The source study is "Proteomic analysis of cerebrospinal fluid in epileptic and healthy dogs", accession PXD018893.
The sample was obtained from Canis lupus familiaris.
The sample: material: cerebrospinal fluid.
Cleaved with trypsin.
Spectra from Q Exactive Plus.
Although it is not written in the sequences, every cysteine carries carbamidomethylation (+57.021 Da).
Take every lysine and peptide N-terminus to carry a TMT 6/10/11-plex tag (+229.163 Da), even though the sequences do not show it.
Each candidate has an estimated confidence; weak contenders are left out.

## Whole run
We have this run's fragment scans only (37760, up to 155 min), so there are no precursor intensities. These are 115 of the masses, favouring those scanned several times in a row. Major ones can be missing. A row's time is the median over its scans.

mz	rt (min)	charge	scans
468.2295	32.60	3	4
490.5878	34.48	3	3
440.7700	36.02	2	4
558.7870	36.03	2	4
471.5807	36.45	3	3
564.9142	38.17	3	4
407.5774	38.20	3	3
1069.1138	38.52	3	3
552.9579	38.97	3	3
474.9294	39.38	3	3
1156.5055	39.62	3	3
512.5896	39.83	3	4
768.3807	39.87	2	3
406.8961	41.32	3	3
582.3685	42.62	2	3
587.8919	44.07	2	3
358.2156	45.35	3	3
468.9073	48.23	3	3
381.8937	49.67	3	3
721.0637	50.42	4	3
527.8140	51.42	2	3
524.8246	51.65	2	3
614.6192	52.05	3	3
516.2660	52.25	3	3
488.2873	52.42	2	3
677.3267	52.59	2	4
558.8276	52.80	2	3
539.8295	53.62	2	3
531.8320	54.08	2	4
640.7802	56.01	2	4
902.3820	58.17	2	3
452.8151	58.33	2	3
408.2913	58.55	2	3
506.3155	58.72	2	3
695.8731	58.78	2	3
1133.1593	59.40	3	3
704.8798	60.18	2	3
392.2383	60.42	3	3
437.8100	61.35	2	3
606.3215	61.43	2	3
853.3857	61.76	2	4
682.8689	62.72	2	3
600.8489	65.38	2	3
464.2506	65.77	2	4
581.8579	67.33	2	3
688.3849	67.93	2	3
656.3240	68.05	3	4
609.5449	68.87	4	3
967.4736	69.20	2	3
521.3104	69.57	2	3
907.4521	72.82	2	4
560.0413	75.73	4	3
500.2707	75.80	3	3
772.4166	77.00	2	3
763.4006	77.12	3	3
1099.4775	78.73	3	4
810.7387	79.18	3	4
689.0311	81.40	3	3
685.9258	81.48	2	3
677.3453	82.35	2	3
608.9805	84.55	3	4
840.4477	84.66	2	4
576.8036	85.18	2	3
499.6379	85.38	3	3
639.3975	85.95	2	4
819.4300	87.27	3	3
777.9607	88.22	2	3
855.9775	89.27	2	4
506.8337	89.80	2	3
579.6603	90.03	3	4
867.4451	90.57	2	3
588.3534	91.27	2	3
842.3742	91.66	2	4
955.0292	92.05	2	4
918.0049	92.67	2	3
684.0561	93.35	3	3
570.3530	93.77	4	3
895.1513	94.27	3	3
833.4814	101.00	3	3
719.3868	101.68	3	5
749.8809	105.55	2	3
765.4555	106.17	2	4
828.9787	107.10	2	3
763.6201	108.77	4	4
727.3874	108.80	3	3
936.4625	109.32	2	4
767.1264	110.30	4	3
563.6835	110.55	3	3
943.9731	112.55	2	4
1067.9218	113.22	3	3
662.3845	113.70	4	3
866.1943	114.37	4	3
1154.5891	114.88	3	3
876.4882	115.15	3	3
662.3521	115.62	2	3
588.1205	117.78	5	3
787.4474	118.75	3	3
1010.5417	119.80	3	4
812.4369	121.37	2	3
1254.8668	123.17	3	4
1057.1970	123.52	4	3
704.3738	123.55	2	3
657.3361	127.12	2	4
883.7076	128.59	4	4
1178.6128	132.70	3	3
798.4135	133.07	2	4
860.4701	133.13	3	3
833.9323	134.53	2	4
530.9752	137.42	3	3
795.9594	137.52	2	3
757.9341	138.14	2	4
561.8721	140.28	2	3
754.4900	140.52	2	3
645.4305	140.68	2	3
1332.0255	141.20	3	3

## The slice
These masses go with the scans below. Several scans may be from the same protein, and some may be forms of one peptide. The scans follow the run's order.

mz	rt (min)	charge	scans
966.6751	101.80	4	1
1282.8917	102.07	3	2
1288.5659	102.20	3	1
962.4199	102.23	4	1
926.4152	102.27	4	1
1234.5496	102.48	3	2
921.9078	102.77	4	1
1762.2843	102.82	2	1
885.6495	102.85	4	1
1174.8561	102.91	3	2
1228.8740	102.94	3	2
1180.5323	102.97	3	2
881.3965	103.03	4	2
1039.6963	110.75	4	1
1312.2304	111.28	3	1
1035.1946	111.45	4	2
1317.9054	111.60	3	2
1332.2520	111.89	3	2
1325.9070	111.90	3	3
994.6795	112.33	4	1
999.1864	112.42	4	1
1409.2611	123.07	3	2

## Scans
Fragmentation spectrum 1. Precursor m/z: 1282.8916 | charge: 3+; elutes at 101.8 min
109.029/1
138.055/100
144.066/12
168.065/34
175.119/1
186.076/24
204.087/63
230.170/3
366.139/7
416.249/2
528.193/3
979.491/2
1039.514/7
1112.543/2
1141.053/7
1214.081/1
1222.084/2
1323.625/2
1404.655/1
Top candidate: no confident match

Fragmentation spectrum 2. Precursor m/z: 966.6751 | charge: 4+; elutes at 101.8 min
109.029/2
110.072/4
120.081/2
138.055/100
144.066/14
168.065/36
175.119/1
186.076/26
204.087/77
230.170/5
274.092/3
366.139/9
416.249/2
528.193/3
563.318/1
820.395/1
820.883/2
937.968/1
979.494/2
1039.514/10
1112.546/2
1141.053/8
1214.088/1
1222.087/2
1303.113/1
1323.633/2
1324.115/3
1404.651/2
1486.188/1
Top candidate: WFTSGLASNSSWFR with an N-glycan of about 1988 Da, composition not settled, taking the precursor as the M+1 isotope peak (90%)
Peaks accounted for: oxonium HexNAc fragment at 138.06, oxonium HexNAc at 204.09, oxonium HexNAc-2H2O at 168.07, oxonium HexNAc-H2O at 186.08, oxonium HexNAc fragment at 144.07, Y1++ at 1039.51, oxonium HexHexNAc at 366.14, Y2++ at 1141.05, whole tag at 230.17, oxonium Hex2HexNAc at 528.19, b1+ at 416.25, Imm-F at 120.08, Y3++ at 1222.09, Y4++ at 1303.11, y1+ at 175.12, Y0++ at 937.97, b2+ at 563.32

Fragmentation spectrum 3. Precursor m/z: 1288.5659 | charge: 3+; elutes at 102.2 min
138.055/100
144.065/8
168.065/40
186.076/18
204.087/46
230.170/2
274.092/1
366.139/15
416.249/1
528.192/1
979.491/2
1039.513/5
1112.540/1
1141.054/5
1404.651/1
Top candidate: unassigned

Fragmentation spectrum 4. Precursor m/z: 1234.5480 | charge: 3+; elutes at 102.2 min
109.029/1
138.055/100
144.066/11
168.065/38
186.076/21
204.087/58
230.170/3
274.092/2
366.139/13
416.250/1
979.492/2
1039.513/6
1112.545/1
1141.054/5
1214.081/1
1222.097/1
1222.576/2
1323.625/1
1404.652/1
Top candidate: none found

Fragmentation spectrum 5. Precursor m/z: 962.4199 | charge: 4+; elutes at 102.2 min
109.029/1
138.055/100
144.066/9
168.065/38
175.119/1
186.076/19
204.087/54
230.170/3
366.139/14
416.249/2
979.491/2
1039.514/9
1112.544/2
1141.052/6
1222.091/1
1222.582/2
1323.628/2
Top candidate: no reliable match

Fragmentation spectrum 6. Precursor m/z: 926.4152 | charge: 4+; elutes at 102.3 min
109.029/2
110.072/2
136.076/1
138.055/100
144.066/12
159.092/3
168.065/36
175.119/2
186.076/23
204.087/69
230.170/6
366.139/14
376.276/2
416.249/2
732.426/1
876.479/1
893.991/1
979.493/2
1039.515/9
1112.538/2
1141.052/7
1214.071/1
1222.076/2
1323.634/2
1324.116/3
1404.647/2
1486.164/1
Top candidate: unassigned

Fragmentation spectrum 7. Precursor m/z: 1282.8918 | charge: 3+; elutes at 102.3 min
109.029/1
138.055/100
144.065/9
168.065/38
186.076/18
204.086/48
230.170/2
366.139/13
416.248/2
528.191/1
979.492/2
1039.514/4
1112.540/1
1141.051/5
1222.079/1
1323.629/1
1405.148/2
Top candidate: no reliable match

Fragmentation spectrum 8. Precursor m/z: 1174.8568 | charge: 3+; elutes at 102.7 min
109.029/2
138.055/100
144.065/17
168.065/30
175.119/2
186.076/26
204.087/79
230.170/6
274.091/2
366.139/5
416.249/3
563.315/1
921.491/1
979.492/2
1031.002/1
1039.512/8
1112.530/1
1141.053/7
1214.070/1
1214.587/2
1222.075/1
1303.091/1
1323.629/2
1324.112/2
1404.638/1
Top candidate: WFTSGLASN(+1647.61)SSWFR (90%)
Peaks accounted for: oxonium HexNAc fragment at 138.06, oxonium HexNAc at 204.09, oxonium HexNAc-2H2O at 168.07, oxonium HexNAc-H2O at 186.08, oxonium HexNAc fragment at 144.07, Y1++ at 1039.51, Y2++ at 1141.05, whole tag at 230.17, oxonium HexHexNAc at 366.14, b1+ at 416.25, y1+ at 175.12, Y1+Fuc++ at 1112.53, b2+ at 563.32, Y3++ at 1222.08, Y2+Fuc++ at 1214.07, b6+ at 921.49, Y4++ at 1303.09

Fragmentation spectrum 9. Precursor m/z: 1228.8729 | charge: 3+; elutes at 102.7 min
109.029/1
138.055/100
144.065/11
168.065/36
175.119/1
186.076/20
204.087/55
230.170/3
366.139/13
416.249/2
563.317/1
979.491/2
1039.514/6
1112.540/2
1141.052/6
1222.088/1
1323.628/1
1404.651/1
Top candidate: WFTSGLASN(+1809.67)SSWFR (90%)
Peaks accounted for: oxonium HexNAc fragment at 138.06, oxonium HexNAc at 204.09, oxonium HexNAc-2H2O at 168.07, oxonium HexNAc-H2O at 186.08, oxonium HexHexNAc at 366.14, oxonium HexNAc fragment at 144.07, Y1++ at 1039.51, Y2++ at 1141.05, whole tag at 230.17, b1+ at 416.25, Y1+Fuc++ at 1112.54, Y3++ at 1222.09, y1+ at 175.12, b2+ at 563.32

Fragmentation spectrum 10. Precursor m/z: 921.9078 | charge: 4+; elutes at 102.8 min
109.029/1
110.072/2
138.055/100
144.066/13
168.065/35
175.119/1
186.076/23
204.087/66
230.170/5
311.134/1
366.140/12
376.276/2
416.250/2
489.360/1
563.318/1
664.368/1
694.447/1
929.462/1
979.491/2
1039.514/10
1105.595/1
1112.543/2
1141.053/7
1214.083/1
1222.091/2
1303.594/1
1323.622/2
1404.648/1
Top candidate: WFTSGLASN(+1809.67)SSWFR (90%)
Peaks accounted for: oxonium HexNAc fragment at 138.06, oxonium HexNAc at 204.09, oxonium HexNAc-2H2O at 168.07, oxonium HexNAc-H2O at 186.08, oxonium HexNAc fragment at 144.07, oxonium HexHexNAc at 366.14, Y1++ at 1039.51, Y2++ at 1141.05, whole tag at 230.17, b1+ at 416.25, Y3++ at 1222.09, Y1+Fuc++ at 1112.54, y1+ at 175.12, b2+ at 563.32, b3+ at 664.37, Y2+Fuc++ at 1214.08

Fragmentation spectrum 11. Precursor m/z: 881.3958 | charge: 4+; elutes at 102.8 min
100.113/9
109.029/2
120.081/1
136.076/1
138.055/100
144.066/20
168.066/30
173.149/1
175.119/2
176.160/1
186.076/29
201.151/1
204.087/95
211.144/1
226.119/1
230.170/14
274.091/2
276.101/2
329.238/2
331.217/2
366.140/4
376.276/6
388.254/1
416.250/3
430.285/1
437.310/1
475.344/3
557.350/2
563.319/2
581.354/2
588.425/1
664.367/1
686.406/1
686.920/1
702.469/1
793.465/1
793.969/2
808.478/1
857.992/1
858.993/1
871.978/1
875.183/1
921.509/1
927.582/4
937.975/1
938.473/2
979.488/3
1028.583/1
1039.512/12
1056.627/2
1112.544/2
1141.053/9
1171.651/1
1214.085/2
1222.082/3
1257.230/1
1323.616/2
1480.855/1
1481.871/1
Top candidate: WFTSGLASN(+1647.61)SSWFR (90%)
Peaks accounted for: oxonium HexNAc fragment at 138.06, oxonium HexNAc at 204.09, oxonium HexNAc-2H2O at 168.07, oxonium HexNAc-H2O at 186.08, oxonium HexNAc fragment at 144.07, whole tag at 230.17, Y1++ at 1039.51, Y2++ at 1141.05, oxonium HexHexNAc at 366.14, b1+ at 416.25, Y3++ at 1222.08, Y1+Fuc++ at 1112.54, y1+ at 175.12, b2+ at 563.32, Y2+Fuc++ at 1214.09, Y0++ 13C at 938.47, Imm-F at 120.08, Y0++ at 937.98, b3+ at 664.37, b6+ at 921.51, a1+ at 388.25

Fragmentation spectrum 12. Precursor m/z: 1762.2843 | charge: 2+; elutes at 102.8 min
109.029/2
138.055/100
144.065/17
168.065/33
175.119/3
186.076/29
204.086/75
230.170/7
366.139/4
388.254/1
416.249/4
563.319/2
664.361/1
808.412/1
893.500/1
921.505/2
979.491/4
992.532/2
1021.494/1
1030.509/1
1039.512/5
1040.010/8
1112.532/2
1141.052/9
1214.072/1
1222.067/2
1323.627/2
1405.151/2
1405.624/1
Top candidate: WFTSGLASNSSWFR with an N-glycan of about 1648 Da, composition not settled, taking the precursor as the M+1 isotope peak (90%)
Peaks accounted for: oxonium HexNAc fragment at 138.06, oxonium HexNAc at 204.09, oxonium HexNAc-2H2O at 168.07, oxonium HexNAc-H2O at 186.08, oxonium HexNAc fragment at 144.07, Y2++ at 1141.05, Y1++ 13C at 1040.01, whole tag at 230.17, Y1++ at 1039.51, b1+ at 416.25, oxonium HexHexNAc at 366.14, y1+ at 175.12, b6+ at 921.51, b2+ at 563.32, Y3++ at 1222.07, b7+ at 992.53, Y1+Fuc++ at 1112.53, b5+ at 808.41, b3+ at 664.36, Y2+Fuc++ at 1214.07, a1+ at 388.25, a6+ at 893.50

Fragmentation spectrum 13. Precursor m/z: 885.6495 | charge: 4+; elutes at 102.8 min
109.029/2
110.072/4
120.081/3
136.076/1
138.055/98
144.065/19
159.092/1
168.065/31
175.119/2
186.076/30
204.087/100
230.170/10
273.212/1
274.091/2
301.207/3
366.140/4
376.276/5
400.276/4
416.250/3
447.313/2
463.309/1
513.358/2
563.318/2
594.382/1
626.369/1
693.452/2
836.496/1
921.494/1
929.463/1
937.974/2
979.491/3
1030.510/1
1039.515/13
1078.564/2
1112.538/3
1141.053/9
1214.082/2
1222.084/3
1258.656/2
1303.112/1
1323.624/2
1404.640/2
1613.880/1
Top candidate: WFTSGLASNSSWFR with an N-glycan of about 1664 Da, composition not settled, taking the precursor as the M+1 isotope peak (90%)
Peaks accounted for: oxonium HexNAc at 204.09, oxonium HexNAc fragment at 138.06, oxonium HexNAc-2H2O at 168.07, oxonium HexNAc-H2O at 186.08, oxonium HexNAc fragment at 144.07, Y1++ at 1039.52, whole tag at 230.17, Y2++ at 1141.05, oxonium HexHexNAc at 366.14, Y3++ at 1222.08, Imm-F at 120.08, b1+ at 416.25, y1+ at 175.12, b2+ at 563.32, Y0++ at 937.97, b6+ at 921.49, Imm-W at 159.09, Y4++ at 1303.11

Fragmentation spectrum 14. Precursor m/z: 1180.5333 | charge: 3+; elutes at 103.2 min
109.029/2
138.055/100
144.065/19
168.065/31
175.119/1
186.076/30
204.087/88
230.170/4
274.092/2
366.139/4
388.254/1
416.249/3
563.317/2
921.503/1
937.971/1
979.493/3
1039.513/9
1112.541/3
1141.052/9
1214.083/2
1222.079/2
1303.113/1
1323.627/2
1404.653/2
Top candidate: WFTSGLASNSSWFR plus an N-glycan near 1664 Da; its composition is open, taking the precursor as the M+1 isotope peak (90%)
Peaks accounted for: oxonium HexNAc fragment at 138.06, oxonium HexNAc at 204.09, oxonium HexNAc-2H2O at 168.07, oxonium HexNAc-H2O at 186.08, oxonium HexNAc fragment at 144.07, Y1++ at 1039.51, Y2++ at 1141.05, oxonium HexHexNAc at 366.14, whole tag at 230.17, b1+ at 416.25, Y3++ at 1222.08, b2+ at 563.32, y1+ at 175.12, Y4++ at 1303.11, Y0++ at 937.97, b6+ at 921.50, a1+ at 388.25

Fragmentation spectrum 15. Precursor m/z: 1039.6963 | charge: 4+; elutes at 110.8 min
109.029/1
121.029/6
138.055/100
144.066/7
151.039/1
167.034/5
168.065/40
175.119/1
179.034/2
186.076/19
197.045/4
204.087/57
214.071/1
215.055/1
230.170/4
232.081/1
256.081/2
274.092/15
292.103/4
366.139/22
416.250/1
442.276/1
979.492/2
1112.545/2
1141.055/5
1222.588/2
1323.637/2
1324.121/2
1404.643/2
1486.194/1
Top candidate: none found

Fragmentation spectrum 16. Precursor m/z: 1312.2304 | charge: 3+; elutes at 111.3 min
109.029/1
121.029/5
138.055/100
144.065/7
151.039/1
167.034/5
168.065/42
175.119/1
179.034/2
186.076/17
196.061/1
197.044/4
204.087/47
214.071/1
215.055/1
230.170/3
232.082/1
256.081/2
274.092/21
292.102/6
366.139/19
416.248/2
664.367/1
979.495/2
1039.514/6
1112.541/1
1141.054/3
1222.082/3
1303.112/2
Top candidate: WFTSGLASN(+2059.73)SSWFR (90%)
Peaks accounted for: oxonium HexNAc fragment at 138.06, oxonium HexNAc at 204.09, oxonium HexNAc-2H2O at 168.07, oxonium NeuAc-H2O at 274.09, oxonium HexHexNAc at 366.14, oxonium HexNAc-H2O at 186.08, oxonium HexNAc fragment at 144.07, oxonium NeuAc at 292.10, Y1++ at 1039.51, Y2++ at 1141.05, whole tag at 230.17, Y3++ at 1222.08, Y4++ at 1303.11, b1+ at 416.25, Y1+Fuc++ at 1112.54, y1+ at 175.12, b3+ at 664.37

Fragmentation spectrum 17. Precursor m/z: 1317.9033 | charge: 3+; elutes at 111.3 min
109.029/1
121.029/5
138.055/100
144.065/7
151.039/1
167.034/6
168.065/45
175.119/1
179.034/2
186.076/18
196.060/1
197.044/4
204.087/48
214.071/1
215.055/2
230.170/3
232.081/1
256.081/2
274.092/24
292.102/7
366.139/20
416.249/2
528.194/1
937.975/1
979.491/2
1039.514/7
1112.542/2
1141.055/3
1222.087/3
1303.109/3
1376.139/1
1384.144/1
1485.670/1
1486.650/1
Top candidate: no confident match

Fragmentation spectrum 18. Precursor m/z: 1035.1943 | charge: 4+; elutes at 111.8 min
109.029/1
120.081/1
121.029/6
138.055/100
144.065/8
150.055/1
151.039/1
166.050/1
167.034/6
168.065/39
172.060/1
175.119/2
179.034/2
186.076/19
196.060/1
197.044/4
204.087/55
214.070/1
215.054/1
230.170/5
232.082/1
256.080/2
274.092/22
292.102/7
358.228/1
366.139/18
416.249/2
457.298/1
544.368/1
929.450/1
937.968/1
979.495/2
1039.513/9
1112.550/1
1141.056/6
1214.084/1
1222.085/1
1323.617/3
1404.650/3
Top candidate: no confident match

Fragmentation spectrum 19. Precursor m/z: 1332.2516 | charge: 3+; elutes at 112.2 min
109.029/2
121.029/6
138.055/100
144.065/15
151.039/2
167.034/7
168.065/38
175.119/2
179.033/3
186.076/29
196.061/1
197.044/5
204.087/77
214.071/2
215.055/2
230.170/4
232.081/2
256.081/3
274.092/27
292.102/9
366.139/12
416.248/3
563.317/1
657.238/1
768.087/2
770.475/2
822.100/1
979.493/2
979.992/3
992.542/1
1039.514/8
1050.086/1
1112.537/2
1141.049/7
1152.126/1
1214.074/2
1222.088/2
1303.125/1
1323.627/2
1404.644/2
Top candidate: WFTSGLASNSSWFR carrying about 2118 Da of N-glycan of unsettled composition, taking the precursor as the M+2 isotope peak (90%)
Peaks accounted for: oxonium HexNAc fragment at 138.06, oxonium HexNAc at 204.09, oxonium HexNAc-2H2O at 168.07, oxonium HexNAc-H2O at 186.08, oxonium HexNAc fragment at 144.07, oxonium HexHexNAc at 366.14, Y1++ at 1039.51, Y2++ at 1141.05, whole tag at 230.17, b1+ at 416.25, y1+ at 175.12, Y3++ at 1222.09, Y1+Fuc++ at 1112.54, Y2+Fuc++ at 1214.07, b2+ at 563.32, Y4++ at 1303.13, b7+ at 992.54

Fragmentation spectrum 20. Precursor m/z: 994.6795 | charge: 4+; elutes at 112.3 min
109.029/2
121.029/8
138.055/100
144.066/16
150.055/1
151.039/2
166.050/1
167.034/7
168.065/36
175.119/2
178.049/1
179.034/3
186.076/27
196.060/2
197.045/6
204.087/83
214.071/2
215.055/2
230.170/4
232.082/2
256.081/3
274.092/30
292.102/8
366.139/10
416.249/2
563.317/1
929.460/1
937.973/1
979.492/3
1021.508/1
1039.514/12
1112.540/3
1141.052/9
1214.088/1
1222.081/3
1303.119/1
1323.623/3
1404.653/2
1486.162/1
Top candidate: WFTSGLASN(+2100.76)SSWFR (90%)
Peaks accounted for: oxonium HexNAc fragment at 138.06, oxonium HexNAc at 204.09, oxonium HexNAc-2H2O at 168.07, oxonium NeuAc-H2O at 274.09, oxonium HexNAc-H2O at 186.08, oxonium HexNAc fragment at 144.07, Y1++ at 1039.51, oxonium HexHexNAc at 366.14, Y2++ at 1141.05, oxonium NeuAc at 292.10, whole tag at 230.17, Y3++ at 1222.08, Y1+Fuc++ at 1112.54, b1+ at 416.25, y1+ at 175.12, Y2+Fuc++ at 1214.09, b2+ at 563.32, Y0++ at 937.97, Y4++ at 1303.12

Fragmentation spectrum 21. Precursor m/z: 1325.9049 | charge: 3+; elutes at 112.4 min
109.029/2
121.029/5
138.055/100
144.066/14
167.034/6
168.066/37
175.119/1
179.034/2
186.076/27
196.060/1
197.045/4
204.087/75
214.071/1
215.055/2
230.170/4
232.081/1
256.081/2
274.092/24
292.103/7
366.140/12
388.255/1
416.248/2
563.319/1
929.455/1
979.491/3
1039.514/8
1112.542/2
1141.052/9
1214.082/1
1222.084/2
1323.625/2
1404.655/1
Top candidate: WFTSGLASN(+2100.76)SSWFR (90%)
Peaks accounted for: oxonium HexNAc fragment at 138.06, oxonium HexNAc at 204.09, oxonium HexNAc-2H2O at 168.07, oxonium HexNAc-H2O at 186.08, oxonium NeuAc-H2O at 274.09, oxonium HexNAc fragment at 144.07, oxonium HexHexNAc at 366.14, Y2++ at 1141.05, Y1++ at 1039.51, oxonium NeuAc at 292.10, whole tag at 230.17, b1+ at 416.25, Y3++ at 1222.08, Y1+Fuc++ at 1112.54, y1+ at 175.12, Y2+Fuc++ at 1214.08, b2+ at 563.32, a1+ at 388.26

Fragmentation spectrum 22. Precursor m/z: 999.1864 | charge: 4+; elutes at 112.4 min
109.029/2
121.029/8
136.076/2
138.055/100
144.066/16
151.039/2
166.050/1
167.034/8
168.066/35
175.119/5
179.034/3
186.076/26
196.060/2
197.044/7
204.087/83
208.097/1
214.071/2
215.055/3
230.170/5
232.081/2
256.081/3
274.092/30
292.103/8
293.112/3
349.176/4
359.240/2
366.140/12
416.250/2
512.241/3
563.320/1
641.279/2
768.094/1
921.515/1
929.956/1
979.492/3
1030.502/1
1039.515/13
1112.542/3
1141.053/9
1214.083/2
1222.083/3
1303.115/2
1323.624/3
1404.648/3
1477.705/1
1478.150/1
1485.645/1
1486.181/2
Top candidate: WFTSGLASNSSWFR with an N-glycan of about 2118 Da, composition not settled, taking the precursor as the M+1 isotope peak (90%)
Peaks accounted for: oxonium HexNAc fragment at 138.06, oxonium HexNAc at 204.09, oxonium HexNAc-2H2O at 168.07, oxonium HexNAc-H2O at 186.08, oxonium HexNAc fragment at 144.07, Y1++ at 1039.52, oxonium HexHexNAc at 366.14, Y2++ at 1141.05, y1+ at 175.12, whole tag at 230.17, Y1+Fuc++ at 1112.54, Y3++ at 1222.08, b1+ at 416.25, Y4++ at 1303.12, Y2+Fuc++ at 1214.08, b6+ at 921.52, b2+ at 563.32

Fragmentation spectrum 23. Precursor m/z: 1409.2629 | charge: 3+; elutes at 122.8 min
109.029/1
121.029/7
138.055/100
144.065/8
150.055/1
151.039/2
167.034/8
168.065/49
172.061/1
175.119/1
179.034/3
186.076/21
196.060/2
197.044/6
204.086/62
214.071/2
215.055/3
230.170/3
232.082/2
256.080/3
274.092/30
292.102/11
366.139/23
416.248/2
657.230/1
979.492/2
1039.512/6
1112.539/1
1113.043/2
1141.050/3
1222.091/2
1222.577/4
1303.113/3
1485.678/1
Top candidate: no reliable match

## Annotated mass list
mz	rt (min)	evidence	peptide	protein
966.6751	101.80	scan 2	WFTSGLASNSSWFR carrying about 1988 Da of N-glycan of unsettled composition, taking the precursor as the M+1 isotope peak	PTGDS
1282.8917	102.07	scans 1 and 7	not assigned	-
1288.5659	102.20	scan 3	not assigned	-
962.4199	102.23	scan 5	not assigned	-
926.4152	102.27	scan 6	not assigned	-
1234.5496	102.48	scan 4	not assigned	-
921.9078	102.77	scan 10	WFTSGLASN(+1809.67)SSWFR	PTGDS
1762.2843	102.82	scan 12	WFTSGLASNSSWFR with an N-glycan of about 1648 Da, composition not settled, taking the precursor as the M+1 isotope peak	PTGDS
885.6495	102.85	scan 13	WFTSGLASNSSWFR, glycosylated (about 1664 Da of glycan, composition uncertain), taking the precursor as the M+1 isotope peak	PTGDS
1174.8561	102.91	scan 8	WFTSGLASN(+1647.61)SSWFR	PTGDS
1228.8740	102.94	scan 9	WFTSGLASN(+1809.67)SSWFR	PTGDS
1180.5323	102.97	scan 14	WFTSGLASNSSWFR carrying about 1664 Da of N-glycan of unsettled composition, taking the precursor as the M+1 isotope peak	PTGDS
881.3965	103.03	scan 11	WFTSGLASN(+1647.61)SSWFR	PTGDS
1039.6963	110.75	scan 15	not assigned	-
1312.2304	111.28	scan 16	WFTSGLASN(+2059.73)SSWFR	PTGDS
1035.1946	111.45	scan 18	not assigned	-
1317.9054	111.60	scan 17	not assigned	-
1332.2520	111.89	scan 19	WFTSGLASNSSWFR with an N-glycan of about 2118 Da, composition not settled, taking the precursor as the M+2 isotope peak	PTGDS
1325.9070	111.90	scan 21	WFTSGLASN(+2100.76)SSWFR	PTGDS
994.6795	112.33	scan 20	WFTSGLASN(+2100.76)SSWFR	PTGDS
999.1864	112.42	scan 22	WFTSGLASNSSWFR plus an N-glycan near 2118 Da; its composition is open, taking the precursor as the M+1 isotope peak	PTGDS
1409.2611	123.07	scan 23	not assigned	-